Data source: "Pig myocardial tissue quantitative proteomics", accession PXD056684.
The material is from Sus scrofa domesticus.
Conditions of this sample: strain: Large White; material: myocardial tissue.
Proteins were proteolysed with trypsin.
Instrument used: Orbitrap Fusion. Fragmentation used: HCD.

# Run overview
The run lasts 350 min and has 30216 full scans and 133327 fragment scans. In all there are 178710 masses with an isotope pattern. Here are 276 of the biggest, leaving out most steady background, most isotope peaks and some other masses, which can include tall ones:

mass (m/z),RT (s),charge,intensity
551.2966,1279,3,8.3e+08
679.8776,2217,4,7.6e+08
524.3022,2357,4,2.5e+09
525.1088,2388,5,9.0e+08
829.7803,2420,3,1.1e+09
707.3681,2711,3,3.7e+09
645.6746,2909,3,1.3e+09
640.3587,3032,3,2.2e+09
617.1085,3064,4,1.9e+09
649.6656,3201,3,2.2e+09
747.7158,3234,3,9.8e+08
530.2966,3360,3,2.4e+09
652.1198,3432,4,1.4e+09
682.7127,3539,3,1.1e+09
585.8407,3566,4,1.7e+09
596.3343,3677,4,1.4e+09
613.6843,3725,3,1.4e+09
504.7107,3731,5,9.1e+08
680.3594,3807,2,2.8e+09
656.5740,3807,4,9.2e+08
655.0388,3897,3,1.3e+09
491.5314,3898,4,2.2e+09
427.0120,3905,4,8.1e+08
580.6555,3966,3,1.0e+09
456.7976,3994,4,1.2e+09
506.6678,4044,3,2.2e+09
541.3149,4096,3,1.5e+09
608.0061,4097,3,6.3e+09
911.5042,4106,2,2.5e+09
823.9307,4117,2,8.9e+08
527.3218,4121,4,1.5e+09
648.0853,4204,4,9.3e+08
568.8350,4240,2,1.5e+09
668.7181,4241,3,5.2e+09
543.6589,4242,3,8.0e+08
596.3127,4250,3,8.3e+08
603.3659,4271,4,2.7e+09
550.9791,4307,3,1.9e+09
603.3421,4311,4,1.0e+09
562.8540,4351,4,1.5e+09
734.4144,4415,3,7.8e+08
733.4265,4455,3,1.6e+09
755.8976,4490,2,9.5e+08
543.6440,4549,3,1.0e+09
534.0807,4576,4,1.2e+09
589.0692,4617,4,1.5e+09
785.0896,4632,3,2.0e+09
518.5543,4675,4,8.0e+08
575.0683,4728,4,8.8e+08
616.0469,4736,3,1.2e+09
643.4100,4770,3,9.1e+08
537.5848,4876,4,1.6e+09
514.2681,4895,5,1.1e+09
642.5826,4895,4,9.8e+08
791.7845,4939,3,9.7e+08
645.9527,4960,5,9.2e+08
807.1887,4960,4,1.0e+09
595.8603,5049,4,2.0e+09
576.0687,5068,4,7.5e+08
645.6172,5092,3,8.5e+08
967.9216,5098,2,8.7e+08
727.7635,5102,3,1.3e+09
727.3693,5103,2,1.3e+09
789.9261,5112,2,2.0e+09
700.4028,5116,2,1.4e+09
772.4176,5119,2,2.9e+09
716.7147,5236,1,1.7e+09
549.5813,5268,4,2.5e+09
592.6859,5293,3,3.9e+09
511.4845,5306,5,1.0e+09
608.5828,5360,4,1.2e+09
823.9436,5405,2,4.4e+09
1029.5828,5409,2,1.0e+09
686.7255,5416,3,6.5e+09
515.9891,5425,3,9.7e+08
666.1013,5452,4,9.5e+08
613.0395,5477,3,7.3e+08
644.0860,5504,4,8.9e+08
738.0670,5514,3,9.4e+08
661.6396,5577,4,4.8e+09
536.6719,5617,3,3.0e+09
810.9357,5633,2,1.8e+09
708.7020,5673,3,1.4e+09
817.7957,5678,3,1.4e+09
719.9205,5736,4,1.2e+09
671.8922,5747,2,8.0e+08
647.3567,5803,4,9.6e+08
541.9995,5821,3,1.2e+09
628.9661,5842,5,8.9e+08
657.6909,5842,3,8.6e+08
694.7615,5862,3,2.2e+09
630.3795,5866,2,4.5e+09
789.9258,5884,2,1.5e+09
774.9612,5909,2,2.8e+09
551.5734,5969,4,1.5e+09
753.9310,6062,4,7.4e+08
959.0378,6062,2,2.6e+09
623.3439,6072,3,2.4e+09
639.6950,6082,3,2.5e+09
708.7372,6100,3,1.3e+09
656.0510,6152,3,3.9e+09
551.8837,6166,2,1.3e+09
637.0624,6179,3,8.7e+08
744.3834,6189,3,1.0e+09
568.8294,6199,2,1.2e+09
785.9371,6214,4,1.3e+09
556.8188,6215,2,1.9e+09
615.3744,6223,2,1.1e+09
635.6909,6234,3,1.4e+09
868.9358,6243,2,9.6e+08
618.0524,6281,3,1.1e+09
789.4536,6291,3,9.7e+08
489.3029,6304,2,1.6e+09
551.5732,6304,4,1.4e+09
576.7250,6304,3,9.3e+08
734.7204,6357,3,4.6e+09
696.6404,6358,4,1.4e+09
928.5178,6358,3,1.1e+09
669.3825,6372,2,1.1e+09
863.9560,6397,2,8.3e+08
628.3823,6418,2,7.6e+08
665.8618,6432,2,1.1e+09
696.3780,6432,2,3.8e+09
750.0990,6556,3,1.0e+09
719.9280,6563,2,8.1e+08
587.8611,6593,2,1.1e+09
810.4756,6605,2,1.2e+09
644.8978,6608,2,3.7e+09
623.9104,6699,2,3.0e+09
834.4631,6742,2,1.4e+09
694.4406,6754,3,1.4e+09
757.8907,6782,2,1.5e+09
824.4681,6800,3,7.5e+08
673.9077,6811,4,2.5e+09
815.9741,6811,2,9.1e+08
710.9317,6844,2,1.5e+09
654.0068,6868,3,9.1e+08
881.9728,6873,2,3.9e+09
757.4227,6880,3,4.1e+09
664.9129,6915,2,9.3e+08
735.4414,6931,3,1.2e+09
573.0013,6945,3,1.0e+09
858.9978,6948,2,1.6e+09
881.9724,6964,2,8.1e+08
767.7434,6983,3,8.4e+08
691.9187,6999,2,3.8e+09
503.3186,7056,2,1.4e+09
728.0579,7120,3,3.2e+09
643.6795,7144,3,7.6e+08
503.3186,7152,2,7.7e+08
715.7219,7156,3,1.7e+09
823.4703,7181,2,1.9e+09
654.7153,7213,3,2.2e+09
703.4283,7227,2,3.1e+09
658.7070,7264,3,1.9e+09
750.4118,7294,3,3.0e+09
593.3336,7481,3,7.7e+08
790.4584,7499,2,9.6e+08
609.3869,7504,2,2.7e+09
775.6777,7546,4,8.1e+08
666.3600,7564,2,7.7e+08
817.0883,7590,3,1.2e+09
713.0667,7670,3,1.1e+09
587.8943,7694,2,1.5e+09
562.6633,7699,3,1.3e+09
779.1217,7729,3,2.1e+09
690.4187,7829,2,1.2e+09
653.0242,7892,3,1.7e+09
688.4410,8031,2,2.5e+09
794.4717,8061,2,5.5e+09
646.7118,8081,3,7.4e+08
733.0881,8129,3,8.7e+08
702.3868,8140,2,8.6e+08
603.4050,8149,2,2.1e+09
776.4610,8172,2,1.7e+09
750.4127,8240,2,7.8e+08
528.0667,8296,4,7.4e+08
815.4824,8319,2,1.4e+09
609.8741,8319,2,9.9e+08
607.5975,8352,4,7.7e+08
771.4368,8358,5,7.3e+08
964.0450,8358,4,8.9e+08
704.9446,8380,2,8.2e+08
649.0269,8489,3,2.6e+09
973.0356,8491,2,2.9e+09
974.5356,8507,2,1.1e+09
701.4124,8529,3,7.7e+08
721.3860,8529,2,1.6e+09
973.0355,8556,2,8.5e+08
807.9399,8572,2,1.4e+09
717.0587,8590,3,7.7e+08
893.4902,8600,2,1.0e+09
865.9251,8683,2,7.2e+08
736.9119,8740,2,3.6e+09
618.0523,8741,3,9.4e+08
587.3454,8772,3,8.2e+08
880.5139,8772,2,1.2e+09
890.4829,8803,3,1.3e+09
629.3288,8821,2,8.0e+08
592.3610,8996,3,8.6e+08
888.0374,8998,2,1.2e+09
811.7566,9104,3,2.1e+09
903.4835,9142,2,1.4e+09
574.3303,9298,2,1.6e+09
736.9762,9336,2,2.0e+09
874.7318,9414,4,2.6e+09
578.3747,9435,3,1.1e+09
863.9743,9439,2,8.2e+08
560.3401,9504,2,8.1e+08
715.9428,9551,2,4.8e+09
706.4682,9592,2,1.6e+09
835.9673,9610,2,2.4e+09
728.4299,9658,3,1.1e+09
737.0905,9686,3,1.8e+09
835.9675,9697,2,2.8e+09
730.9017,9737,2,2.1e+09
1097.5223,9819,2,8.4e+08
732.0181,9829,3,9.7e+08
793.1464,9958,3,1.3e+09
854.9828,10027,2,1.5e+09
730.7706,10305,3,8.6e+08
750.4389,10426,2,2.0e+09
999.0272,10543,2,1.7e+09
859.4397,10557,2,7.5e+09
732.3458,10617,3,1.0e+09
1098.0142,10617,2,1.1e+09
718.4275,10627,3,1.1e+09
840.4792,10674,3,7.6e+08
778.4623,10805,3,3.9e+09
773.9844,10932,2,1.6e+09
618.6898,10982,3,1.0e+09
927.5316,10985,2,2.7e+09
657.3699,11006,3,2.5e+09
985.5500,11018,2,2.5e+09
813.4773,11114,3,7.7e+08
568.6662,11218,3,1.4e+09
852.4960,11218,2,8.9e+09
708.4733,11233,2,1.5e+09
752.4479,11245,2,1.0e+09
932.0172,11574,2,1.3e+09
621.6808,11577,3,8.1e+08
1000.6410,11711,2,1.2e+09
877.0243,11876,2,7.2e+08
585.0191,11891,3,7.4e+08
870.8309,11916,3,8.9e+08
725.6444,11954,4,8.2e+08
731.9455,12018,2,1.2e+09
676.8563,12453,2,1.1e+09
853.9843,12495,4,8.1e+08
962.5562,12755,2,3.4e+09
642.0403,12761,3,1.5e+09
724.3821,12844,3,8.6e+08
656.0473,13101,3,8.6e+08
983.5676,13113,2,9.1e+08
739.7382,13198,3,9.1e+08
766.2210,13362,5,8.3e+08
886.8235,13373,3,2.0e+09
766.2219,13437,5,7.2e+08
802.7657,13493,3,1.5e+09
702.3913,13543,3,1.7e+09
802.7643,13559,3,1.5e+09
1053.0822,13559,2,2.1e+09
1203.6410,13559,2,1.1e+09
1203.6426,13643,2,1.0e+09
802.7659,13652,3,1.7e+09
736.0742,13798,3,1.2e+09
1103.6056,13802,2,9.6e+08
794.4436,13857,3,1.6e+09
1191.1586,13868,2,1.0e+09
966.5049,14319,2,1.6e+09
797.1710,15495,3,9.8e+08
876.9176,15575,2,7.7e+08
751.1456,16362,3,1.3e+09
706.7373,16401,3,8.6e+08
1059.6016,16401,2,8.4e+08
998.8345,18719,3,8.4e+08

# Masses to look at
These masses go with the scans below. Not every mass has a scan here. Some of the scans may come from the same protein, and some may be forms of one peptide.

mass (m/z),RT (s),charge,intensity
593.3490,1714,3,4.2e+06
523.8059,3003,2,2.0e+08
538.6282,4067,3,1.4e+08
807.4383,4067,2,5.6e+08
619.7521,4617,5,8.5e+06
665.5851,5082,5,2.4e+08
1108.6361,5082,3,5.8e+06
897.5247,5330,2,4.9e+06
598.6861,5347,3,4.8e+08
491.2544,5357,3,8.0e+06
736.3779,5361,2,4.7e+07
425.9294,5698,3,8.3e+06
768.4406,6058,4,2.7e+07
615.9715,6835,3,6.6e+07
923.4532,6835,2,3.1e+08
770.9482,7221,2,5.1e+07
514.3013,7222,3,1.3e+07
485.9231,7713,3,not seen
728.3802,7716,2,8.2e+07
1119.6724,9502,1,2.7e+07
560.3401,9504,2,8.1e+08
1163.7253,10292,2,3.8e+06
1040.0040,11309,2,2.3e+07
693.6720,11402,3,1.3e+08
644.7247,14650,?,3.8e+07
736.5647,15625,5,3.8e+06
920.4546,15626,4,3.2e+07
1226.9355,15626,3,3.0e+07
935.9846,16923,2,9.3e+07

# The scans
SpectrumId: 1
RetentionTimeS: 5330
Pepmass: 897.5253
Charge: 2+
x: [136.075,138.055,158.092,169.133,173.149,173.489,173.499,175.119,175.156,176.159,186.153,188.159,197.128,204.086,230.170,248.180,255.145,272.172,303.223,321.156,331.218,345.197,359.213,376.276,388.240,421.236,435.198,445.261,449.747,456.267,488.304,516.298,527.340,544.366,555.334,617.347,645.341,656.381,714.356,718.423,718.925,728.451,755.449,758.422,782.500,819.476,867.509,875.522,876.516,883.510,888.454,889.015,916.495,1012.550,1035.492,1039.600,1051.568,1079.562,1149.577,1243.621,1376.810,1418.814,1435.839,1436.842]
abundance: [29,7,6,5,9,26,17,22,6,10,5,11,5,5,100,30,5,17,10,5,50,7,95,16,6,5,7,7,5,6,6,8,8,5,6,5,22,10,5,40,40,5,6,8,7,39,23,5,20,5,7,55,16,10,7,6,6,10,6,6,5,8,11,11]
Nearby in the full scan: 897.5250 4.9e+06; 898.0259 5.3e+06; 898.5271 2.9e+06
Assigned peaks: {"y1": 175.119, "y2": 272.172, "y6": 782.500, "y8": 1039.600, "y12": 1435.839, "y12++": 718.423, "b1": 359.213, "b2": 456.267, "b3": 555.334, "b4": 656.381, "b5": 755.449, "b6": 883.510, "b7": 1012.550, "y1-NH3": 158.092, "y2-NH3": 255.145, "y12-NH3": 1418.814, "a1": 331.218, "a3": 527.340, "precursor-NH3++": 889.015, "whole tag": 230.170, "y12++ M+1": 718.925, "y12 M+1": 1436.842}
ID: [+229.1629]-EPVTVQEILQRPR
Confidence: very strong
Alternatives: none
Source protein: Myosin-binding protein C, cardiac-type (A0A8D0S2S8)
Apparently also in the isolation window: [+229.1629]-TGGAEITGYYVNYR [z=2] - b2 388.240, b3 445.261, b4 516.298, b5 645.341, y5 714.356, b6 758.422, b8 916.495, y8 1035.492, b9 1079.562

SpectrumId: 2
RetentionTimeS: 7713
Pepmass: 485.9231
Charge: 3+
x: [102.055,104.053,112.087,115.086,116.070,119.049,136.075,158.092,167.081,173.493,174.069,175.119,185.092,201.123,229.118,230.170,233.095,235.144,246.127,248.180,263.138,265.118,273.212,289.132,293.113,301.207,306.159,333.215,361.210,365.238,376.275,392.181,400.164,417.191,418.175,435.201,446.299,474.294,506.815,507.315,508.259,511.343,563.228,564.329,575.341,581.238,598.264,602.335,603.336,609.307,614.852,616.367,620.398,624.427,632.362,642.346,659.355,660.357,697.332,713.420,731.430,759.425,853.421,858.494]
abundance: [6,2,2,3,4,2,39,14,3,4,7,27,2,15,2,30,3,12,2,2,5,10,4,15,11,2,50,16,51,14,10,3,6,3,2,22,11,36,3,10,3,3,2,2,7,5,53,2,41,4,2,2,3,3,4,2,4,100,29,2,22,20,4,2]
Assigned peaks: {"y1": 175.119, "y2": 306.159, "y3": 435.201, "y4": 598.264, "y5": 697.332, "y7": 853.421, "b1": 361.210, "b2": 474.294, "b3": 603.336, "b4": 660.357, "b5": 759.425, "b6": 858.494, "y1-NH3": 158.092, "y2-NH3": 289.132, "y3-H2O": 417.191, "y3-NH3": 418.175, "y4-NH3": 581.238, "b4-H2O": 642.346, "a1": 333.215, "a2": 446.299, "a3": 575.341, "a4": 632.362, "a5": 731.430, "internal-VY-CO": 235.144, "internal-VY": 263.138, "internal-YE-CO": 265.118, "internal-YE": 293.113, "internal-VYE": 392.181, "Imm-E": 102.055, "Imm-M": 104.053, "Imm-R-NH3": 112.087, "Imm-Y": 136.075, "whole tag": 230.170}
ID: [+229.1629]-MIEGVVYEMR
Confidence: very strong
Alternatives: none
Source protein: Myosin-binding protein C, cardiac-type (A0A8D0S2S8)

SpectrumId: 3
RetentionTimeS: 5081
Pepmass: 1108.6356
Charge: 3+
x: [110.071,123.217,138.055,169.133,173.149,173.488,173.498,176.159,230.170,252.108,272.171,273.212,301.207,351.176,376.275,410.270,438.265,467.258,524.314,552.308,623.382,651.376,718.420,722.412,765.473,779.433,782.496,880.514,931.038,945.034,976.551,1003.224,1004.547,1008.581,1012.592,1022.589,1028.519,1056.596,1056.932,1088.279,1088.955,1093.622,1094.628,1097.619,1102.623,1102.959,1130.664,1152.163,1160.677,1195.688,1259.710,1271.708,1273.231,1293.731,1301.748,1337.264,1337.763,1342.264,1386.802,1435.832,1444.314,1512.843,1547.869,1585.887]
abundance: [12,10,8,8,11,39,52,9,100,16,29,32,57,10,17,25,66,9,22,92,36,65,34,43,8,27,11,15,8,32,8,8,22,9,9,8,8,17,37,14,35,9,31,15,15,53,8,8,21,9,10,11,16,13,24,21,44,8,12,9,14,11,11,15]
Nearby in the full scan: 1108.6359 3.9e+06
Against scan 1, this peptide measures about 1529.85 Da heavier. Recurring here: that scan's y2, y6, y12 and y12++.
Assigned peaks: {"y2": 272.171, "y6": 782.496, "y12": 1435.832, "y12++": 718.420, "y18++": 1160.677, "y21++": 1273.231, "y22++": 1301.748, "y23++": 1337.264, "y24++": 1386.802, "b1": 301.207, "b2": 438.265, "b3": 552.308, "b4": 651.376, "b5": 722.412, "b6": 779.433, "b8++": 467.258, "b9": 1004.547, "b14++": 880.514, "b15++": 945.034, "b18++": 1093.622, "b21++": 1271.708, "y6-NH3": 765.473, "y18-NH3++": 1152.163, "a1": 273.212, "a2": 410.270, "a3": 524.314, "a4": 623.382, "a9": 976.551, "precursor-H2O+++": 1102.623, "precursor-NH3+++": 1102.959, "internal-HN": 252.108, "internal-HNV": 351.176, "Imm-H": 110.071, "whole tag": 230.170, "y23++ M+1": 1337.763}
ID: [+229.1629]-AHNVAGPGAPVTTK[+229.1629]EPVTVQEILQRPR
Confidence: very strong
Alternatives: none
Source protein: Myosin-binding protein C, cardiac-type (A0A8D0S2S8)

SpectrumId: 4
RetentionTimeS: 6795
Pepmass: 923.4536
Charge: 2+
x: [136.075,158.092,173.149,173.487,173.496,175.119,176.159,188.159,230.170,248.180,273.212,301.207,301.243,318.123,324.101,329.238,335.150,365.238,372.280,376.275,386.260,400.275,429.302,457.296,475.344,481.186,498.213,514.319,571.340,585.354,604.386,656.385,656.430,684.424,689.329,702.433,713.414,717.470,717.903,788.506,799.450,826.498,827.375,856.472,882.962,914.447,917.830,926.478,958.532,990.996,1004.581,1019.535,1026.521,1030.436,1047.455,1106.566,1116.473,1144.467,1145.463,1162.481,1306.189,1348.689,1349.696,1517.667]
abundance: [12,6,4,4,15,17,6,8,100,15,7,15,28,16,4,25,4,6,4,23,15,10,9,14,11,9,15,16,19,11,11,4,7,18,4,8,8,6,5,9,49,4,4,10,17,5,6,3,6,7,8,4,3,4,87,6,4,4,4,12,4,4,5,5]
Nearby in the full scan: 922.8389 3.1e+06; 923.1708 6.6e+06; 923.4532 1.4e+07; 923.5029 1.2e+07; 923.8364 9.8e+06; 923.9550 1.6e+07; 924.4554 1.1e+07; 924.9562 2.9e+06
Assigned peaks: {"y1": 175.119, "y2": 335.150, "y3": 498.213, "y6": 827.375, "y8": 1047.455, "y9": 1162.481, "y14": 1517.667, "b1": 329.238, "b2": 386.260, "b3": 457.296, "b4": 514.319, "b5": 571.340, "b6": 684.424, "b7": 799.450, "b8": 856.472, "b9": 1019.535, "b10": 1106.566, "b12": 1348.689, "y1-NH3": 158.092, "y2-NH3": 318.123, "y3-NH3": 481.186, "y8-NH3": 1030.436, "y9-H2O": 1144.467, "y9-NH3": 1145.463, "a1": 301.243, "a3": 429.302, "a6": 656.430, "precursor-H2O++": 914.447, "internal-YC[+57.0215]": 324.101, "Imm-Y": 136.075, "whole tag": 230.170, "b12 M+1": 1349.696}
ID: [+229.1629]-VGAGGLDGYSLEYC[+57.0215]R
Confidence: very strong
Alternatives: none
Source protein: Myosin-binding protein C, cardiac-type (A0A8D0S2S8)

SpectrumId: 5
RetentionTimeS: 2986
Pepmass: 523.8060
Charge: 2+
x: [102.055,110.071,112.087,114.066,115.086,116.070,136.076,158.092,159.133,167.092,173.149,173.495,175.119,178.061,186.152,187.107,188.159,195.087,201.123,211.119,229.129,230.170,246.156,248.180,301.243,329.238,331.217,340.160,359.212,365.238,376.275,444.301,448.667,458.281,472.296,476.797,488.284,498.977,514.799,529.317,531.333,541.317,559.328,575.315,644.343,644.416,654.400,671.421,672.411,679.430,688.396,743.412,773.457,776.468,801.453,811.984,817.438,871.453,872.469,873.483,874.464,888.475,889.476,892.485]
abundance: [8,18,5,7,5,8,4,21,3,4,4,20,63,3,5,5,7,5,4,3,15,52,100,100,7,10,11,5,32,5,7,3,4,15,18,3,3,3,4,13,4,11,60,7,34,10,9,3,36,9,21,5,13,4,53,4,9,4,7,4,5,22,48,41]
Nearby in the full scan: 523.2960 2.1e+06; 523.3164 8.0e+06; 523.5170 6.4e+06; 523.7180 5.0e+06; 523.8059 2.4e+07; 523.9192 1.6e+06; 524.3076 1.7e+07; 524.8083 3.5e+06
Assigned peaks: {"y1": 175.119, "y2": 246.156, "y4": 488.284, "y5": 575.315, "y6": 688.396, "b1": 359.212, "b2": 472.296, "b3": 559.328, "b4": 672.411, "b5": 801.453, "y1-NH3": 158.092, "y2-NH3": 229.129, "b3-H2O": 541.317, "b4-H2O": 654.400, "a1": 331.217, "a2": 444.301, "a3": 531.333, "a4": 644.416, "a5": 773.457, "precursor-H2O++": 514.799, "internal-LS": 201.123, "Imm-E": 102.055, "Imm-R-NH3": 112.087, "whole tag": 230.170}
ID: [+229.1629]-ELSLEAR
Confidence: very strong
Alternatives: none
Source protein: Myosin-binding protein C, cardiac-type (A0A8D0S2S8)

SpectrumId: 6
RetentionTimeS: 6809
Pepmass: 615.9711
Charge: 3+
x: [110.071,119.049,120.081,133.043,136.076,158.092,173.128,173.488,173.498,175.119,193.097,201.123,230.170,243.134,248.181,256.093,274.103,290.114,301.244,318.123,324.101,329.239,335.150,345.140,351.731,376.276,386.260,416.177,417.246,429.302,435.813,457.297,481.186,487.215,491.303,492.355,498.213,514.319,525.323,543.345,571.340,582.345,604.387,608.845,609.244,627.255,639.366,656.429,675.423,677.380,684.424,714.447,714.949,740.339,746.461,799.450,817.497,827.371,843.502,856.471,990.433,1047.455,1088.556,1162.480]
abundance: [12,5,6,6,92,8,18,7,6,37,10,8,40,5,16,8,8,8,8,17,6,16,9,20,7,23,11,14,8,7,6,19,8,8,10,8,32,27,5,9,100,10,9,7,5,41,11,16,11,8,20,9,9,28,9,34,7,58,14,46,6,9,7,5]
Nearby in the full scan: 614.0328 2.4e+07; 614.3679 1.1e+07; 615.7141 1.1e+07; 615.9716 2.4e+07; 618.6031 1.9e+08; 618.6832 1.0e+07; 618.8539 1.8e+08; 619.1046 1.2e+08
Same neutral mass as scan 4, in a different charge state and at about the same time. The peaks in common include scan 4's b7, b8, y1, y2, y3, y6, y8 and y9.
Assigned peaks: {"y1": 175.119, "y2": 335.150, "y3": 498.213, "y4": 627.255, "y5": 740.339, "y6": 827.371, "y7": 990.433, "y8": 1047.455, "y9": 1162.480, "b1": 329.239, "b2": 386.260, "b3": 457.297, "b4": 514.319, "b5": 571.340, "b6": 684.424, "b7": 799.450, "b8": 856.471, "y1-NH3": 158.092, "y2-NH3": 318.123, "y3-NH3": 481.186, "y4-H2O": 609.244, "b10-H2O": 1088.556, "a1": 301.244, "a3": 429.302, "a5": 543.345, "a6": 656.429, "internal-SL-CO": 173.128, "internal-SL": 201.123, "internal-LE": 243.134, "internal-YC[+57.0215]": 324.101, "Imm-C(cam)": 133.043, "Imm-Y": 136.076, "whole tag": 230.170}
ID: [+229.1629]-VGAGGLDGYSLEYC[+57.0215]R
Confidence: very strong
Alternatives: none
Source protein: Myosin-binding protein C, cardiac-type (A0A8D0S2S8)

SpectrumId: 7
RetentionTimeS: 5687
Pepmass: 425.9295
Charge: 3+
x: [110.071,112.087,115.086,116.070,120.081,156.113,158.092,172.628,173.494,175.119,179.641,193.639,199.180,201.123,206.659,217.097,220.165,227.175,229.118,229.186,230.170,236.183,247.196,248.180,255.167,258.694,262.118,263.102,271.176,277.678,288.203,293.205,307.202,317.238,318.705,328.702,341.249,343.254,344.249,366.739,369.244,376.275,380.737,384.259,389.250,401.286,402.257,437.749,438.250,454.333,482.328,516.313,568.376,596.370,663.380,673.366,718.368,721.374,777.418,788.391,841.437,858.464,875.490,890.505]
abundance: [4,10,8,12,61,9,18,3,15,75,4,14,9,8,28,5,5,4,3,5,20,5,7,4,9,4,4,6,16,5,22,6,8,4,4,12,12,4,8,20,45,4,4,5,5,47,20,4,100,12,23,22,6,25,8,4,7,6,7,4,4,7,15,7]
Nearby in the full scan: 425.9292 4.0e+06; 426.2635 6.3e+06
Assigned peaks: {"y1": 175.119, "y2": 288.203, "y3": 401.286, "y4": 516.313, "y5": 663.380, "y6": 777.418, "y7": 890.505, "b1++": 193.639, "b3++": 307.202, "b4++": 380.737, "b5": 875.490, "b5++": 438.250, "y1-NH3": 158.092, "y2-NH3": 271.176, "y3-NH3": 384.259, "b2-NH3": 482.328, "b3-NH3": 596.370, "b5-NH3": 858.464, "internal-LL-CO": 199.180, "internal-DL-CO": 201.123, "internal-LL": 227.175, "internal-DL": 229.118, "internal-NF": 262.118, "internal-FD": 263.102, "Imm-R-NH3": 112.087, "Imm-F": 120.081, "whole tag": 230.170}
ID: [+229.1629]-RLNFDLLR
Confidence: very strong
Alternatives: none
Source protein: Myosin-binding protein C, cardiac-type (A0A8D0S2S8)

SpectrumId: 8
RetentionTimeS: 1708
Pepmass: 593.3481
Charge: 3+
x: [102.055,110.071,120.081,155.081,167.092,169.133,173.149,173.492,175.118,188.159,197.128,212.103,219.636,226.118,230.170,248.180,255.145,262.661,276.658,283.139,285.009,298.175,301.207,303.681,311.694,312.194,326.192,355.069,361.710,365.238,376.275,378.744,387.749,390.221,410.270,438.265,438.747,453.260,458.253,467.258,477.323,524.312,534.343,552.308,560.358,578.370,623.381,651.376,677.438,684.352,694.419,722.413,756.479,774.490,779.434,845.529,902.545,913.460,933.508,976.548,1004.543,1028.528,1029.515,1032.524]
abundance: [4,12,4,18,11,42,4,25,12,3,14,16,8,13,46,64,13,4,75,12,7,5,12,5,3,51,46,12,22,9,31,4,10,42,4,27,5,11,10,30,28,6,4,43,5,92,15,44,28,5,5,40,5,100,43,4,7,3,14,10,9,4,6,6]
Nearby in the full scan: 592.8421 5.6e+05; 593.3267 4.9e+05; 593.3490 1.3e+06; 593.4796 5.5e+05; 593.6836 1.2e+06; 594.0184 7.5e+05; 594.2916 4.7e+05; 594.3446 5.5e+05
Relative to scan 3, this peptide measures about 1545.86 Da lighter. Shared peaks include that scan's b1, b2, b3, b4, b5, b6, b8++ and b9. Shifted by that mass, divided by the ion's charge: scan 3's y18++ to 387.749 (y5++ here).
Assigned peaks: {"y1": 376.275, "y2": 477.323, "y3": 578.370, "y4": 677.438, "y5": 774.490, "y5++": 387.749, "y6": 845.529, "y7": 902.545, "b1": 301.207, "b2": 438.265, "b2++": 219.636, "b3": 552.308, "b3++": 276.658, "b4": 651.376, "b4++": 326.192, "b5": 722.413, "b5++": 361.710, "b6": 779.434, "b6++": 390.221, "b7++": 438.747, "b8": 933.508, "b8++": 467.258, "b9": 1004.543, "y3-H2O": 560.358, "y5-H2O": 756.479, "y5-H2O++": 378.744, "b8-H2O++": 458.253, "a2": 410.270, "a3": 524.312, "a4": 623.381, "a5": 694.419, "a9": 976.548, "internal-GP": 155.081, "internal-PV-CO": 169.133, "internal-PV": 197.128, "internal-GPG": 212.103, "internal-AGP": 226.118, "internal-AGPG": 283.139, "internal-PVT": 298.175, "Imm-H": 110.071, "whole tag": 230.170}
ID: [+229.1629]-AHNVAGPGAPVTTK[+229.1629]
Confidence: very strong
Alternatives: none
Source protein: Myosin-binding protein C, cardiac-type (A0A8D0S2S8)

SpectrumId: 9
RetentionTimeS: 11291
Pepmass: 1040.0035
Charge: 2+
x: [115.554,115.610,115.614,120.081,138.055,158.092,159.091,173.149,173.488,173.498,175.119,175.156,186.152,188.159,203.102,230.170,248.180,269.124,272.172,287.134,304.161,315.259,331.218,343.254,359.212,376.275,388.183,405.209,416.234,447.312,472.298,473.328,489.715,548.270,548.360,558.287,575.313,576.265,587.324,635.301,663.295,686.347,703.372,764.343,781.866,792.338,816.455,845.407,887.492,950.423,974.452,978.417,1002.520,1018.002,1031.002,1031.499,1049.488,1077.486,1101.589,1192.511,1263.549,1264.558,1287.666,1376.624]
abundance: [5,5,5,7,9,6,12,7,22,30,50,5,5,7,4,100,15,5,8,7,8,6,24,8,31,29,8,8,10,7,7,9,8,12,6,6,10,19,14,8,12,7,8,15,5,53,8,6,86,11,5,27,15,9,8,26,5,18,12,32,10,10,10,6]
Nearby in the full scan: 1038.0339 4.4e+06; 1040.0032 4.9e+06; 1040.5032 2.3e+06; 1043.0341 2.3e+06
Assigned peaks: {"y1": 175.119, "y2": 304.161, "y3": 405.209, "y5": 575.313, "y6": 703.372, "y7": 816.455, "y8": 887.492, "y9": 1002.520, "y10": 1101.589, "y11": 1287.666, "b1": 359.212, "b2": 416.234, "b3": 576.265, "b4": 663.295, "b5": 792.338, "b6": 978.417, "b7": 1077.486, "b8": 1192.511, "b9": 1263.549, "b10": 1376.624, "y1-NH3": 158.092, "y2-NH3": 287.134, "y3-NH3": 388.183, "y5-NH3": 558.287, "y6-NH3": 686.347, "a1": 331.218, "a3": 548.270, "a4": 635.301, "a5": 764.343, "a6": 950.423, "a7": 1049.488, "precursor-H2O++": 1031.002, "Imm-W": 159.091, "whole tag": 230.170, "b9 M+1": 1264.558}
ID: [+229.1629]-EGC[+57.0215]SEWVDALQGLTER
Confidence: very strong
Alternatives: none
Source protein: Myosin-binding protein C, cardiac-type (A0A8D0S2S8)

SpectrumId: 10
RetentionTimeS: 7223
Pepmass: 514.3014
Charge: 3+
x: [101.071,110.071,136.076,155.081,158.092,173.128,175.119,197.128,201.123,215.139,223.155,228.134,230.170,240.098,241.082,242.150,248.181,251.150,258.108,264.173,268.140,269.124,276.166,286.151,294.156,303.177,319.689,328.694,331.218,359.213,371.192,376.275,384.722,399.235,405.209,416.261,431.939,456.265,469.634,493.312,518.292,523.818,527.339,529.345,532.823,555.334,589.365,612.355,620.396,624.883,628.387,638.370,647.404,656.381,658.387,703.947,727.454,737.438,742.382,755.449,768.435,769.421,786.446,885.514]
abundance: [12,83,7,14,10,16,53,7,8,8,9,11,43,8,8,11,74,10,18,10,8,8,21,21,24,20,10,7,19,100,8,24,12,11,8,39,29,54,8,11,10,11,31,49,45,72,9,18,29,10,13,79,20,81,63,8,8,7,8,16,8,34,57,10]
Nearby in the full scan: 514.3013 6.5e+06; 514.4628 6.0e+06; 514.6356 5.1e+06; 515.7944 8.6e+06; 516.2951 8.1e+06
Relative to scan 1, the neutral mass is about 253.15 Da lighter. Shared peaks include scan 1's b1, b2, b3, b4, b5 and y1. Shifted by that mass: scan 1's y6 to 529.345 (y4 here), y8 to 786.446 (y6 here).
Assigned peaks: {"y1": 175.119, "y2": 303.177, "y3": 416.261, "y4": 529.345, "y5": 658.387, "y6": 786.446, "y7": 885.514, "b1": 359.213, "b2": 456.265, "b3": 555.334, "b4": 656.381, "b5": 755.449, "y1-NH3": 158.092, "y2-NH3": 286.151, "y3-NH3": 399.235, "y6-H2O": 768.435, "y6-NH3": 769.421, "y6-H2O++": 384.722, "b4-H2O": 638.370, "b5-H2O": 737.438, "a1": 331.218, "a3": 527.339, "a4": 628.387, "a5": 727.454, "internal-VT-CO": 173.128, "internal-PV": 197.128, "internal-VT": 201.123, "internal-VQ": 228.134, "internal-QE-H2O": 240.098, "internal-LQ": 242.150, "internal-QE": 258.108, "internal-QEI": 371.192, "Imm-Q": 101.071, "whole tag": 230.170}
ID: [+229.1629]-EPVTVQEILQR
Confidence: very strong
Alternatives: none
Source protein: Myosin-binding protein C, cardiac-type (A0A8D0S2S8)

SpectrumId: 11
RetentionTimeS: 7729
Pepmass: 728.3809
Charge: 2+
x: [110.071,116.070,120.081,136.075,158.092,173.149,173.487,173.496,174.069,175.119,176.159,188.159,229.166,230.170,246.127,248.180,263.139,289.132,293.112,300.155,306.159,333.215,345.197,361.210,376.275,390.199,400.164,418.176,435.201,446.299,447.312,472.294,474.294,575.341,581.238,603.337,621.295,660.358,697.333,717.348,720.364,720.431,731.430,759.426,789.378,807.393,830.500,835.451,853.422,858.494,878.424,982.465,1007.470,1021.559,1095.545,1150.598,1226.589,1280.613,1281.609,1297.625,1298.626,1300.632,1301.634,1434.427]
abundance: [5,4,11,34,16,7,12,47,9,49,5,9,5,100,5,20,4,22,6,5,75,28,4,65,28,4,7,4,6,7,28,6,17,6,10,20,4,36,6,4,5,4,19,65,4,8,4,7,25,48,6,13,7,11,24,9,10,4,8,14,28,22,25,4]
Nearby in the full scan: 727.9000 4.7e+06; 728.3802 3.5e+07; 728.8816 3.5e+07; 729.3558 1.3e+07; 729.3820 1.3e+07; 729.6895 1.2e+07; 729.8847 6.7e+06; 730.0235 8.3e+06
The same neutral mass as scan 2, at another charge and at about the same time. Shared peaks include scan 2's b4, b5, b6, y1, y2, y3, y5 and y7.
Assigned peaks: {"y1": 175.119, "y2": 306.159, "y3": 435.201, "y5": 697.333, "y7": 853.422, "y8": 982.465, "y9": 1095.545, "b1": 361.210, "b2": 474.294, "b3": 603.337, "b4": 660.358, "b5": 759.426, "b6": 858.494, "b7": 1021.559, "b8": 1150.598, "y1-NH3": 158.092, "y2-NH3": 289.132, "y3-NH3": 418.176, "y4-NH3": 581.238, "a1": 333.215, "a2": 446.299, "a3": 575.341, "a5": 731.430, "a6": 830.500, "internal-VY": 263.139, "internal-YE": 293.112, "internal-IEG": 300.155, "Imm-Y": 136.075, "whole tag": 230.170}
ID: [+229.1629]-MIEGVVYEMR
Confidence: very strong
Alternatives: none
Source protein: Myosin-binding protein C, cardiac-type (A0A8D0S2S8)

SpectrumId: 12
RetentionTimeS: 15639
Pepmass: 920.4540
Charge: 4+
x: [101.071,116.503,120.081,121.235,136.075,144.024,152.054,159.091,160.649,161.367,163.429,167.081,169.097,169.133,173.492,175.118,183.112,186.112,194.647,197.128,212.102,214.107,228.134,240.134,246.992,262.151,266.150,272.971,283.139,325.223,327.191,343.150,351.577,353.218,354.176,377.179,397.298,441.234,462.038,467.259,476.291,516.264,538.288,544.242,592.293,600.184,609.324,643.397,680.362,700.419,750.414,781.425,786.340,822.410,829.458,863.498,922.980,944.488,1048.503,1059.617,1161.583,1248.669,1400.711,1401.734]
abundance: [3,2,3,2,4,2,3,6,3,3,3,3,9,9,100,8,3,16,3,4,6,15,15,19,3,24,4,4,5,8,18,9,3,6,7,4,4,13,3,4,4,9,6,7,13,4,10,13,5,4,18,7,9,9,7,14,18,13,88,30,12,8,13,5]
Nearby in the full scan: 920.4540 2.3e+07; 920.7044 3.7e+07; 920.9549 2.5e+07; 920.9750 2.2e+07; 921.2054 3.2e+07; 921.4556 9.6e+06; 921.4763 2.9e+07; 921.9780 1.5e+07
Assigned peaks: {"y1": 175.118, "y6": 750.414, "y7": 863.498, "y9": 1059.617, "y17++": 922.980, "b4": 643.397, "b5": 700.419, "b6": 829.458, "b7": 944.488, "Imm-Q": 101.071, "Imm-Y": 136.075, "Imm-W": 159.091}
ID: [+229.1629]-ISNVGEDSC[+57.0215]TVQWEPPAYDGGQPVLGYILER
Confidence: strong
Alternatives: none
Source protein: Myosin-binding protein C, cardiac-type (A0A8D0S2S8)

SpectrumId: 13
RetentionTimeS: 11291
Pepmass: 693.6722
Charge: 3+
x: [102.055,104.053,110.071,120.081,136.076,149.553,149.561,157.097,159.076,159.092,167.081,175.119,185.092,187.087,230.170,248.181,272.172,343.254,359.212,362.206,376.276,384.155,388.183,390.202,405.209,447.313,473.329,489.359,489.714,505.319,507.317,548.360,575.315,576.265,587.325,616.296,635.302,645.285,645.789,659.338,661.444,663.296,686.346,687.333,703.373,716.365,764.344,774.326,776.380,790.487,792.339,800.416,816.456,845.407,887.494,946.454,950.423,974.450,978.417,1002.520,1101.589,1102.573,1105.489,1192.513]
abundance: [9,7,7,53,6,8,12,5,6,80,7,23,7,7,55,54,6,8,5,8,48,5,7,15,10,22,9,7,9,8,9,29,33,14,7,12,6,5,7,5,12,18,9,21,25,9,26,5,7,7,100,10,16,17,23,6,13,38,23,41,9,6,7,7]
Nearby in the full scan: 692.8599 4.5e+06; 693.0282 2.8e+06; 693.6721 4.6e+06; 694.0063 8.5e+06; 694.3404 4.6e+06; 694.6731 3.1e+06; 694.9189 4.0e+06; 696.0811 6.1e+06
Same neutral mass as scan 9, in a different charge state and at about the same time. The peaks in common include scan 9's y1, y3, y5, y6, y7, y8, y9 and y10.
Assigned peaks: {"y1": 175.119, "y3": 405.209, "y5": 575.315, "y6": 703.373, "y7": 816.456, "y8": 887.494, "y9": 1002.520, "y10": 1101.589, "b1": 359.212, "b3": 576.265, "b4": 663.296, "b5": 792.339, "b6": 978.417, "b8": 1192.513, "y3-NH3": 388.183, "y6-NH3": 686.346, "b4-H2O": 645.285, "b5-H2O": 774.326, "a4": 635.302, "a5": 764.344, "a6": 950.423, "Imm-E": 102.055, "Imm-W": 159.092, "whole tag": 230.170}
ID: [+229.1629]-EGC[+57.0215]SEWVDALQGLTER
Confidence: very strong
Alternatives: none
Source protein: Myosin-binding protein C, cardiac-type (A0A8D0S2S8)

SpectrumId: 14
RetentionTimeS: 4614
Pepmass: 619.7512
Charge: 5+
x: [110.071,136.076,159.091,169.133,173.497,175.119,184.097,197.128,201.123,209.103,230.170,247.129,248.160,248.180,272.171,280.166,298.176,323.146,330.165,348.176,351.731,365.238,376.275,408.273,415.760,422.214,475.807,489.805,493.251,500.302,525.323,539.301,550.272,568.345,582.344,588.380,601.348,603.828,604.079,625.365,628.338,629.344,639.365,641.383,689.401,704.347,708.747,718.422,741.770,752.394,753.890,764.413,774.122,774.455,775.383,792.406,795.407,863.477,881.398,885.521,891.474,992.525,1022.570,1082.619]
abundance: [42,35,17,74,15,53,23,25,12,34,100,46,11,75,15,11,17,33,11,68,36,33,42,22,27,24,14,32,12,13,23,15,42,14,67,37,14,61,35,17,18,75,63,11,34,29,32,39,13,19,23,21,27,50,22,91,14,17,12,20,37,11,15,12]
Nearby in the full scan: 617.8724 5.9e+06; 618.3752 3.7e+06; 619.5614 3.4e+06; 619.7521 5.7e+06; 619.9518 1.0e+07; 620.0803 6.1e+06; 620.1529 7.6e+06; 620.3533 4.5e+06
Compared with scan 3, the neutral mass is about 229.17 Da lighter. The peaks in common include scan 3's y2 and y12++. Shifted by that mass: that scan's b2 to 209.103, b3 to 323.146, b4 to 422.214, b5 to 493.251, b6 to 550.272.
Assigned peaks: {"y1": 175.119, "y2": 272.171, "y12++": 718.422, "y14+++": 641.383, "y16+++": 708.747, "y17+++": 741.770, "y18+++": 774.122, "b2": 209.103, "b3": 323.146, "b4": 422.214, "b5": 493.251, "b5++": 247.129, "b6": 550.272, "b8": 704.347, "b9": 775.383, "y4-NH3": 539.301, "y8-NH3": 1022.570, "internal-PVT-H2O": 280.166, "internal-PVT": 298.176, "internal-TTK[+229.1629]E": 689.401, "internal-PVTTK[+229.1629]E": 885.521, "Imm-H": 110.071, "whole tag": 230.170, "y18+++ M+1": 774.455}
ID: AHNVAGPGAPVTTK[+229.1629]EPVTVQEILQRPR
Confidence: very strong
Alternatives: none
Source protein: Myosin-binding protein C, cardiac-type (A0A8D0S2S8)

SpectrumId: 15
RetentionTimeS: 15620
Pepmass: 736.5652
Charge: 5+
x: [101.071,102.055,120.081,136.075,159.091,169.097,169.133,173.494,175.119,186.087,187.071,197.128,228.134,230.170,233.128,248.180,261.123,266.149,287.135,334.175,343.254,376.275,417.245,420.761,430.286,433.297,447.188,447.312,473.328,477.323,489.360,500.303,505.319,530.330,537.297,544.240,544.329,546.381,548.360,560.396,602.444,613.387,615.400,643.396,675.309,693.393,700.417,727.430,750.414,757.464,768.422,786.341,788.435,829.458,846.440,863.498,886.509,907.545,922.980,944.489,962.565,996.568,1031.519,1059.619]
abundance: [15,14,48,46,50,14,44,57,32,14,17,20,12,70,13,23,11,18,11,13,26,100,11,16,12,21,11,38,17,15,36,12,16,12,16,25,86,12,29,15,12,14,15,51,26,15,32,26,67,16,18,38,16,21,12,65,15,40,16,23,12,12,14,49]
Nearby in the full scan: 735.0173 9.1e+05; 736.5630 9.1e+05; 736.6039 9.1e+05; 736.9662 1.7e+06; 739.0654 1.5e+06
The same neutral mass as scan 12, in a different charge state and at about the same time. Recurring here: scan 12's b5, b6, b7, y1, y6, y7, y9 and y17++.
Assigned peaks: {"y1": 175.119, "y3": 417.245, "y4": 530.330, "y5": 693.393, "y6": 750.414, "y7": 863.498, "y8": 962.565, "y9": 1059.619, "y17++": 922.980, "b1": 343.254, "b2": 430.286, "b3": 544.329, "b4": 643.396, "b5": 700.417, "b6": 829.458, "b7": 944.489, "b8": 1031.519, "y2-NH3": 287.135, "a4": 615.400, "internal-PPA": 266.149, "internal-LGY": 334.175, "internal-PAYD": 447.188, "internal-PPAYD": 544.240, "Imm-Q": 101.071, "Imm-E": 102.055, "Imm-Y": 136.075, "Imm-W": 159.091, "whole tag": 230.170}
ID: [+229.1629]-ISNVGEDSC[+57.0215]TVQWEPPAYDGGQPVLGYILER
Confidence: very strong
Alternatives: none
Source protein: Myosin-binding protein C, cardiac-type (A0A8D0S2S8)

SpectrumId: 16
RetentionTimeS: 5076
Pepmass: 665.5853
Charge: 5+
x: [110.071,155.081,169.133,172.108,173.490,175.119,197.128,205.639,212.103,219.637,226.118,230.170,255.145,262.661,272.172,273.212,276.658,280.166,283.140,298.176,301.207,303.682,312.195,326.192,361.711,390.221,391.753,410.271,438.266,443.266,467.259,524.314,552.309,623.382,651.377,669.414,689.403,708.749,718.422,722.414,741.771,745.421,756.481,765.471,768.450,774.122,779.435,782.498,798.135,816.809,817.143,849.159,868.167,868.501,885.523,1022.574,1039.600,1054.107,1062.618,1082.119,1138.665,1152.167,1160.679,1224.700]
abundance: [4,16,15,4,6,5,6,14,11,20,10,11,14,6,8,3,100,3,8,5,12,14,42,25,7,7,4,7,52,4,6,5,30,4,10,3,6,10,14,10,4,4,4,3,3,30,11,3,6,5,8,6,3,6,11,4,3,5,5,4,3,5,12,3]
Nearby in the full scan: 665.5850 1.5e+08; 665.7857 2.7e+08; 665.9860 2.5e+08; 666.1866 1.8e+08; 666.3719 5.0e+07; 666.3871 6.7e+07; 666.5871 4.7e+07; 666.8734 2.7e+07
The same neutral mass as scan 3, in a different charge state and at about the same time. The peaks in common include scan 3's b4, b5, b6, b8++, y2, y6, y12++ and y18++.
Assigned peaks: {"y1": 175.119, "y2": 272.172, "y5": 669.414, "y6": 782.498, "y6++": 391.753, "y8": 1039.600, "y9": 1138.665, "y12++": 718.422, "y16++": 1062.618, "y16+++": 708.749, "y17+++": 741.771, "y18++": 1160.679, "y18+++": 774.122, "y20++": 1224.700, "y20+++": 816.809, "y21+++": 849.159, "y22+++": 868.167, "b1": 301.207, "b2": 438.266, "b2++": 219.637, "b3": 552.309, "b3++": 276.658, "b4": 651.377, "b4++": 326.192, "b5": 722.414, "b5++": 361.711, "b6": 779.435, "b6++": 390.221, "b8++": 467.259, "y2-NH3": 255.145, "y6-NH3": 765.471, "y8-NH3": 1022.574, "y16-NH3++": 1054.107, "y18-NH3++": 1152.167, "a1": 273.212, "a2": 410.271, "a3": 524.314, "a4": 623.382, "internal-GP": 155.081, "internal-PV-CO": 169.133, "internal-PV": 197.128, "internal-GPG": 212.103, "internal-AGP": 226.118, "internal-PVT-H2O": 280.166, "internal-AGPG": 283.140, "internal-PVT": 298.176, "internal-TTK[+229.1629]E": 689.403, "internal-PVTTK[+229.1629]": 756.481, "internal-PVTTK[+229.1629]E": 885.523, "Imm-H": 110.071, "whole tag": 230.170, "y20+++ M+1": 817.143, "y22+++ M+1": 868.501}
ID: [+229.1629]-AHNVAGPGAPVTTK[+229.1629]EPVTVQEILQRPR
Confidence: very strong
Alternatives: none
Source protein: Myosin-binding protein C, cardiac-type (A0A8D0S2S8)

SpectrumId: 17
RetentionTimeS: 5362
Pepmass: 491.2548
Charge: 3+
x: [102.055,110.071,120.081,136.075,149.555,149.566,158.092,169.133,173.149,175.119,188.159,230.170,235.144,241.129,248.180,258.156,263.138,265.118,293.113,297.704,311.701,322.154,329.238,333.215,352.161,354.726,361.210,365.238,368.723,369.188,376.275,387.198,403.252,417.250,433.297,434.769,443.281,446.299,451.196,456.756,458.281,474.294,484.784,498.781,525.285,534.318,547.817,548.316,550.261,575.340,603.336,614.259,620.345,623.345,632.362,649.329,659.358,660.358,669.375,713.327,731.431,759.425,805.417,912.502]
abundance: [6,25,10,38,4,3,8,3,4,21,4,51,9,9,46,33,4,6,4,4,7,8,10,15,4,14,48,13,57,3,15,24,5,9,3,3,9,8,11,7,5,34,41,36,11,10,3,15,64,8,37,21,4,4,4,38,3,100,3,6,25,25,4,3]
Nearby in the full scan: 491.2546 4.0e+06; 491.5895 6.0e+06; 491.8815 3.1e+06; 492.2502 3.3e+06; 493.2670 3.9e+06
Compared with scan 2, the neutral mass is about 16.00 Da heavier. Recurring here: scan 2's b1, b2, b3, b4, b5 and y1. Moved by the same mass: that scan's y2 to 322.154, y3 to 451.196, y4 to 614.259, y5 to 713.327.
Assigned peaks: {"y1": 175.119, "y2": 322.154, "y3": 451.196, "y4": 614.259, "y5": 713.327, "b1": 361.210, "b2": 474.294, "b3": 603.336, "b4": 660.358, "b5": 759.425, "y1-NH3": 158.092, "y2-CH4SO": 258.156, "y3-CH4SO": 387.198, "y4-CH4SO": 550.261, "y5-CH4SO": 649.329, "y7-CH4SO": 805.417, "a1": 333.215, "a2": 446.299, "a3": 575.340, "a4": 632.362, "a5": 731.431, "Imm-E": 102.055, "Imm-Y": 136.075, "whole tag": 230.170}
ID: [+229.1629]-MIEGVVYEM[+15.9949]R
Confidence: very strong
Alternatives: none
Source protein: Myosin-binding protein C, cardiac-type (A0A8D0S2S8)

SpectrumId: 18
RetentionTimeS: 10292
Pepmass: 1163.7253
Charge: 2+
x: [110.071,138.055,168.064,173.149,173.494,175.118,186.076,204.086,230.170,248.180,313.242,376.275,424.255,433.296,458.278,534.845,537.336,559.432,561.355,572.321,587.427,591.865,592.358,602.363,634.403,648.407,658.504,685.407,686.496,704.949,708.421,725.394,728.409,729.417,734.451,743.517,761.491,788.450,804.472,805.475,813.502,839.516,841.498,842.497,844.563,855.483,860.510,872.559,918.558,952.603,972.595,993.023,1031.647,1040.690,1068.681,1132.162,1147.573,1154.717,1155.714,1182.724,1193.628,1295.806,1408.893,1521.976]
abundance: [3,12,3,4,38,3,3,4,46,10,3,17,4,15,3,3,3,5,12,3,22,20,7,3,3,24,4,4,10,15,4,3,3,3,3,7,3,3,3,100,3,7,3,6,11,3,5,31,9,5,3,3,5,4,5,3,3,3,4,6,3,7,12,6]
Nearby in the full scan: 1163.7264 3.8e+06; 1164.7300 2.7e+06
Assigned peaks: {"y1": 376.275, "y2": 433.296, "y3": 561.355, "y4": 708.421, "y5": 805.475, "y6": 918.558, "y7": 1031.647, "b1": 587.427, "b2": 686.496, "b3": 743.517, "b4": 872.559, "b6": 1068.681, "b7": 1182.724, "b7++": 591.865, "b8": 1295.806, "b8++": 648.407, "b9": 1408.893, "b9++": 704.949, "b10": 1521.976, "b10++": 761.491, "y5-NH3": 788.450, "a1": 559.432, "a2": 658.504, "a4": 844.563, "a6": 1040.690, "precursor-H2O++": 1154.717, "internal-PVNL": 424.255, "internal-PVNLL": 537.336, "whole tag": 230.170}
ID: [+229.1629]-K[+229.1629]VGEPVNLLIPFQGK[+229.1629]
Confidence: very strong
Alternatives: none
Source protein: Myosin-binding protein C, cardiac-type (A0A8D0S2S8)

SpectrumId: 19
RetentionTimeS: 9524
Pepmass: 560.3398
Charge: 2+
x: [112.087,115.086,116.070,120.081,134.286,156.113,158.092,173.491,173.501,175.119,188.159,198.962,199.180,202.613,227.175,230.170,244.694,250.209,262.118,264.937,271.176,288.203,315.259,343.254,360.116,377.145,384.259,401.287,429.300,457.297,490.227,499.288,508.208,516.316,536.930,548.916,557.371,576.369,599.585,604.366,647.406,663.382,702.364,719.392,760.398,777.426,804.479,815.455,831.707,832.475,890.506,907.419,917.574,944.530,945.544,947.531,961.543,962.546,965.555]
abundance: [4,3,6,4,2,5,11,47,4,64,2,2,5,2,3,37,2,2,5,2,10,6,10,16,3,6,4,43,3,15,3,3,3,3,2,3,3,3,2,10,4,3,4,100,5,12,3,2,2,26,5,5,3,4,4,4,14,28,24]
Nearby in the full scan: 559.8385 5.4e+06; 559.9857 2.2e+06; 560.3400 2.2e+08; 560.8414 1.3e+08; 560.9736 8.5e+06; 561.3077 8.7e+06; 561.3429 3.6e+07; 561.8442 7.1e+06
Relative to scan 7, the neutral mass is about 156.10 Da lighter. The peaks in common include scan 7's y1, y2, y3, y4, y5 and y6. Shifted by that mass: that scan's b5 to 719.392 (b4 here).
Assigned peaks: {"y1": 175.119, "y2": 288.203, "y3": 401.287, "y4": 516.316, "y5": 663.382, "y6": 777.426, "b1": 343.254, "b2": 457.297, "b3": 604.366, "b4": 719.392, "b5": 832.475, "y1-NH3": 158.092, "y2-NH3": 271.176, "y3-NH3": 384.259, "y4-NH3": 499.288, "y6-NH3": 760.398, "b4-NH3": 702.364, "b5-NH3": 815.455, "a1": 315.259, "a2": 429.300, "a3": 576.369, "a5": 804.479, "internal-LL-CO": 199.180, "internal-LL": 227.175, "internal-NF": 262.118, "internal-NFD": 377.145, "internal-NFDL": 490.227, "Imm-R-NH3": 112.087, "Imm-F": 120.081, "whole tag": 230.170}
ID: [+229.1629]-LNFDLLR
Confidence: very strong
Alternatives: none
Source protein: Myosin-binding protein C, cardiac-type (A0A8D0S2S8)

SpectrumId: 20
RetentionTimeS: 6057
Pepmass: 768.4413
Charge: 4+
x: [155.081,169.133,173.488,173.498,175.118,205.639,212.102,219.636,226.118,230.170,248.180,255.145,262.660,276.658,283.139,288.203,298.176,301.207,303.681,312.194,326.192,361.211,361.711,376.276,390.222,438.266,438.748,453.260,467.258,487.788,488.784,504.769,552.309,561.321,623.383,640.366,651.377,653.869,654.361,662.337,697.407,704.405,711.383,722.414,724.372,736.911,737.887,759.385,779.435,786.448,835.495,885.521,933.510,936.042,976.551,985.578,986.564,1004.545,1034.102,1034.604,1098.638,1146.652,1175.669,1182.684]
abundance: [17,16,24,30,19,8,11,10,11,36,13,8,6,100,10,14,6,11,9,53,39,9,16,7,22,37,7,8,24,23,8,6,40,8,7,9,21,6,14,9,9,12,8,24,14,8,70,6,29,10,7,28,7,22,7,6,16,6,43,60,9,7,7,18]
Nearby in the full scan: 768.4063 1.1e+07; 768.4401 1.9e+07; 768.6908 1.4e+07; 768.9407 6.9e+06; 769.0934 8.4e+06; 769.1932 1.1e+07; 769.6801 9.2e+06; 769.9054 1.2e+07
Relative to scan 3, this peptide measures about 253.15 Da lighter. Recurring here: scan 3's b1, b2, b3, b4, b5, b6, b8++ and b9. Shifted by that mass, divided by the ion's charge: that scan's y12 to 1182.684 (y10 here), y18++ to 1034.102 (y16++ here), y21++ to 1146.652 (y19++ here).
Assigned peaks: {"y1": 175.118, "y6": 786.448, "y7": 885.521, "y8": 986.564, "y10": 1182.684, "y14++": 936.042, "y15++": 985.578, "y16++": 1034.102, "y19++": 1146.652, "b1": 301.207, "b2": 438.266, "b2++": 219.636, "b3": 552.309, "b3++": 276.658, "b4": 651.377, "b4++": 326.192, "b5": 722.414, "b5++": 361.711, "b6": 779.435, "b6++": 390.222, "b7++": 438.748, "b8": 933.510, "b8++": 467.258, "b9": 1004.545, "b5-H2O": 704.405, "a4": 623.383, "a9": 976.551, "internal-GP": 155.081, "internal-GPG": 212.102, "internal-AGP": 226.118, "internal-AGPG": 283.139, "internal-PVT": 298.176, "whole tag": 230.170, "y16++ M+1": 1034.604}
ID: [+229.1629]-AHNVAGPGAPVTTK[+229.1629]EPVTVQEILQR
Confidence: very strong
Alternatives: none
Source protein: Myosin-binding protein C, cardiac-type (A0A8D0S2S8)

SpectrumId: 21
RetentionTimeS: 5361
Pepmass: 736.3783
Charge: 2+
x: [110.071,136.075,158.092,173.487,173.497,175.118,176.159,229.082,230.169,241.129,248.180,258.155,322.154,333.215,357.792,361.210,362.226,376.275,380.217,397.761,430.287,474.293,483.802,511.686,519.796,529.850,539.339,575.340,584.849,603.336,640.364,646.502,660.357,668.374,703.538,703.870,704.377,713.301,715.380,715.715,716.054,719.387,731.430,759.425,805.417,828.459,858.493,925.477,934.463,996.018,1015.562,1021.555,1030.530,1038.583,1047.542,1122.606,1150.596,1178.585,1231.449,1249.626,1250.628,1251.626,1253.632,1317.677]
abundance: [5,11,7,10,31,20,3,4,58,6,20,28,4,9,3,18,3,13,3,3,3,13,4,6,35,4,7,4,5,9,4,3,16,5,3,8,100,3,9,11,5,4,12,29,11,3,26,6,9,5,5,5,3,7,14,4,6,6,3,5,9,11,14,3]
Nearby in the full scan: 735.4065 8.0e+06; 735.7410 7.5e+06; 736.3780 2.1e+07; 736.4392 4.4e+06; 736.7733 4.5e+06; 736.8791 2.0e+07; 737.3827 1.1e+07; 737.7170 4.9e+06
The same neutral mass as scan 17, in a different charge state and at about the same time. Shared peaks include scan 17's b1, b2, b3, b4, b5, y1 and y2.
Assigned peaks: {"y1": 175.118, "y2": 322.154, "b1": 361.210, "b2": 474.293, "b3": 603.336, "b4": 660.357, "b5": 759.425, "b6": 858.493, "b7": 1021.555, "b8": 1150.596, "y1-NH3": 158.092, "y2-CH4SO": 258.155, "y7-CH4SO": 805.417, "y8-CH4SO": 934.463, "y9-CH4SO": 1047.542, "a1": 333.215, "a3": 575.340, "a5": 731.430, "a8": 1122.606, "precursor-CH4SO++": 704.377, "Imm-Y": 136.075, "whole tag": 230.169}
ID: [+229.1629]-MIEGVVYEM[+15.9949]R
Confidence: very strong
Alternatives: none
Source protein: Myosin-binding protein C, cardiac-type (A0A8D0S2S8)

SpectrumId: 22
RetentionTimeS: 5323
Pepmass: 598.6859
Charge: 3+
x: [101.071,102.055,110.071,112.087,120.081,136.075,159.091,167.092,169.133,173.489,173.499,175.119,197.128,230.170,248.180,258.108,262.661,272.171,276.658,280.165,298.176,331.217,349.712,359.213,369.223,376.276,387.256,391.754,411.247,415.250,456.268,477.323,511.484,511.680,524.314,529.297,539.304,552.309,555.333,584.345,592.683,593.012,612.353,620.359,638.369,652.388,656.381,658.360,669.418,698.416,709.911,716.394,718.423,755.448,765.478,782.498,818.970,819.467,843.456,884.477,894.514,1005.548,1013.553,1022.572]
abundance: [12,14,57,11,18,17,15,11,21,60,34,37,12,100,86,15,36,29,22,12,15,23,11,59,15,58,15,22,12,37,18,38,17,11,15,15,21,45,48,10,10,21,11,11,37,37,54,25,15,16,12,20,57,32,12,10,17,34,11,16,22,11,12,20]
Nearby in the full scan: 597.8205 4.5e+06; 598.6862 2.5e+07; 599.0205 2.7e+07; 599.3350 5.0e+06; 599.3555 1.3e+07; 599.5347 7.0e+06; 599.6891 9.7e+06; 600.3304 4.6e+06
Same neutral mass as scan 1, in a different charge state and at about the same time. Shared peaks include scan 1's b2, b3, b4, b5, y1, y2, y6 and y12++.
Assigned peaks: {"y1": 175.119, "y2": 272.171, "y5": 669.418, "y6": 782.498, "y6++": 391.754, "y10++": 620.359, "y12++": 718.423, "b1": 359.213, "b2": 456.268, "b3": 555.333, "b4": 656.381, "b5": 755.448, "y3-NH3": 411.247, "y4-NH3": 539.304, "y5-NH3": 652.388, "y6-NH3": 765.478, "y7-NH3": 894.514, "y8-NH3": 1022.572, "y12-NH3++": 709.911, "b4-H2O": 638.369, "a1": 331.217, "precursor-H2O+++": 592.683, "precursor-NH3+++": 593.012, "internal-PVT-H2O": 280.165, "internal-PVT": 298.176, "Imm-Q": 101.071, "Imm-E": 102.055, "Imm-R-NH3": 112.087, "whole tag": 230.170}
ID: [+229.1629]-EPVTVQEILQRPR
Confidence: very strong
Alternatives: none
Source protein: Myosin-binding protein C, cardiac-type (A0A8D0S2S8)

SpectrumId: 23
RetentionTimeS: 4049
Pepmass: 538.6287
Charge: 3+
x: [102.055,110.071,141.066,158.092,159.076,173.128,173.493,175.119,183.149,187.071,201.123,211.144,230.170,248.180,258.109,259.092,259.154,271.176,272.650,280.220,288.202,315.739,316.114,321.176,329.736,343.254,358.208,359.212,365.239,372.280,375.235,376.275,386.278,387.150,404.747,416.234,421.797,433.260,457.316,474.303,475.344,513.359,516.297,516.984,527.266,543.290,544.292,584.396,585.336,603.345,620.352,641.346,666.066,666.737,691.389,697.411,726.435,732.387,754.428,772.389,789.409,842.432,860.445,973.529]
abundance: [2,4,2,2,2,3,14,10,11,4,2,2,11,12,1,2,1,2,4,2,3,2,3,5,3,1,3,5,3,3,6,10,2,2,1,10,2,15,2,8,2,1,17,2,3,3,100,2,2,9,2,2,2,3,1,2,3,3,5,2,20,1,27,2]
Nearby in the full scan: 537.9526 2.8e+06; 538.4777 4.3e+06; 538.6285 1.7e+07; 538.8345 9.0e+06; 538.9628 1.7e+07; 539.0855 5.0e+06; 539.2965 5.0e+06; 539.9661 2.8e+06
Assigned peaks: {"y1": 175.119, "y2": 288.202, "y3": 375.235, "y4": 474.303, "y5": 603.345, "y6": 732.387, "y7": 789.409, "y8": 860.445, "y9": 973.529, "b1": 359.212, "b2": 416.234, "b3": 544.292, "b4": 641.346, "b5": 754.428, "y1-NH3": 158.092, "y2-NH3": 271.176, "y3-NH3": 358.208, "y5-H2O": 585.336, "y7-NH3": 772.389, "y8-H2O": 842.432, "b3-NH3": 527.266, "a3": 516.297, "a5": 726.435, "internal-GE-CO": 159.076, "internal-SI-CO": 173.128, "internal-PL-CO": 183.149, "internal-GE": 187.071, "internal-SI": 201.123, "internal-PL": 211.144, "internal-AGE": 258.109, "internal-EE": 259.092, "internal-GEE": 316.114, "internal-AGEE": 387.150, "Imm-E": 102.055, "whole tag": 230.170}
ID: [+229.1629]-EGQPLAGEEVSIR
Confidence: very strong
Alternatives: none
Source protein: Myosin-binding protein C, cardiac-type (A0A8D0S2S8)

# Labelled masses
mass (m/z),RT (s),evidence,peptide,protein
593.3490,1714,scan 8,[+229.1629]-AHNVAGPGAPVTTK[+229.1629],"Myosin-binding protein C, cardiac-type (A0A8D0S2S8)"
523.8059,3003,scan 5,[+229.1629]-ELSLEAR,"Myosin-binding protein C, cardiac-type (A0A8D0S2S8)"
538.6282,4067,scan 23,[+229.1629]-EGQPLAGEEVSIR,"Myosin-binding protein C, cardiac-type (A0A8D0S2S8)"
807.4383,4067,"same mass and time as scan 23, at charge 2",[+229.1629]-EGQPLAGEEVSIR,"Myosin-binding protein C, cardiac-type (A0A8D0S2S8)"
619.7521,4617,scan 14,AHNVAGPGAPVTTK[+229.1629]EPVTVQEILQRPR,"Myosin-binding protein C, cardiac-type (A0A8D0S2S8)"
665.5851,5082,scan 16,[+229.1629]-AHNVAGPGAPVTTK[+229.1629]EPVTVQEILQRPR,"Myosin-binding protein C, cardiac-type (A0A8D0S2S8)"
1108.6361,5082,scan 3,[+229.1629]-AHNVAGPGAPVTTK[+229.1629]EPVTVQEILQRPR,"Myosin-binding protein C, cardiac-type (A0A8D0S2S8)"
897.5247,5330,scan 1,[+229.1629]-EPVTVQEILQRPR,"Myosin-binding protein C, cardiac-type (A0A8D0S2S8)"
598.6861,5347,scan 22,[+229.1629]-EPVTVQEILQRPR,"Myosin-binding protein C, cardiac-type (A0A8D0S2S8)"
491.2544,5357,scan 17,[+229.1629]-MIEGVVYEM[+15.9949]R,"Myosin-binding protein C, cardiac-type (A0A8D0S2S8)"
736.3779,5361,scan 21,[+229.1629]-MIEGVVYEM[+15.9949]R,"Myosin-binding protein C, cardiac-type (A0A8D0S2S8)"
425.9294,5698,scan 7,[+229.1629]-RLNFDLLR,"Myosin-binding protein C, cardiac-type (A0A8D0S2S8)"
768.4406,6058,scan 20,[+229.1629]-AHNVAGPGAPVTTK[+229.1629]EPVTVQEILQR,"Myosin-binding protein C, cardiac-type (A0A8D0S2S8)"
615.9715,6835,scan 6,[+229.1629]-VGAGGLDGYSLEYC[+57.0215]R,"Myosin-binding protein C, cardiac-type (A0A8D0S2S8)"
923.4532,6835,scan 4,[+229.1629]-VGAGGLDGYSLEYC[+57.0215]R,"Myosin-binding protein C, cardiac-type (A0A8D0S2S8)"
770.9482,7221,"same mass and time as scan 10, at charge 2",[+229.1629]-EPVTVQEILQR,"Myosin-binding protein C, cardiac-type (A0A8D0S2S8)"
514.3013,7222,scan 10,[+229.1629]-EPVTVQEILQR,"Myosin-binding protein C, cardiac-type (A0A8D0S2S8)"
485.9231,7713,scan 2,[+229.1629]-MIEGVVYEMR,"Myosin-binding protein C, cardiac-type (A0A8D0S2S8)"
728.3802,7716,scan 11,[+229.1629]-MIEGVVYEMR,"Myosin-binding protein C, cardiac-type (A0A8D0S2S8)"
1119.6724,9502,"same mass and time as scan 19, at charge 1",[+229.1629]-LNFDLLR,"Myosin-binding protein C, cardiac-type (A0A8D0S2S8)"
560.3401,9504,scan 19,[+229.1629]-LNFDLLR,"Myosin-binding protein C, cardiac-type (A0A8D0S2S8)"
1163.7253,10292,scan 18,[+229.1629]-K[+229.1629]VGEPVNLLIPFQGK[+229.1629],"Myosin-binding protein C, cardiac-type (A0A8D0S2S8)"
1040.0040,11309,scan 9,[+229.1629]-EGC[+57.0215]SEWVDALQGLTER,"Myosin-binding protein C, cardiac-type (A0A8D0S2S8)"
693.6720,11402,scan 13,[+229.1629]-EGC[+57.0215]SEWVDALQGLTER,"Myosin-binding protein C, cardiac-type (A0A8D0S2S8)"
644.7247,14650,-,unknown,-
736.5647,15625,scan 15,[+229.1629]-ISNVGEDSC[+57.0215]TVQWEPPAYDGGQPVLGYILER,"Myosin-binding protein C, cardiac-type (A0A8D0S2S8)"
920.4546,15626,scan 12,[+229.1629]-ISNVGEDSC[+57.0215]TVQWEPPAYDGGQPVLGYILER,"Myosin-binding protein C, cardiac-type (A0A8D0S2S8)"
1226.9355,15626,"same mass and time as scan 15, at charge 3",[+229.1629]-ISNVGEDSC[+57.0215]TVQWEPPAYDGGQPVLGYILER,"Myosin-binding protein C, cardiac-type (A0A8D0S2S8)"
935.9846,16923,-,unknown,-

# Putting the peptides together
- Scans 1, 2, 3, 4, 5, 6, 7, 8, 9, 10, 11, 12, 13, 14, 15, 16, 17, 18, 19, 20, 21, 22 and 23: 14 peptides of Myosin-binding protein C, cardiac-type (A0A8D0S2S8). These scans cover residues 780-810, 820-834, 836-845, 896-926, 946-972, 986-1000 and 1010-1022 of its 1274 residues.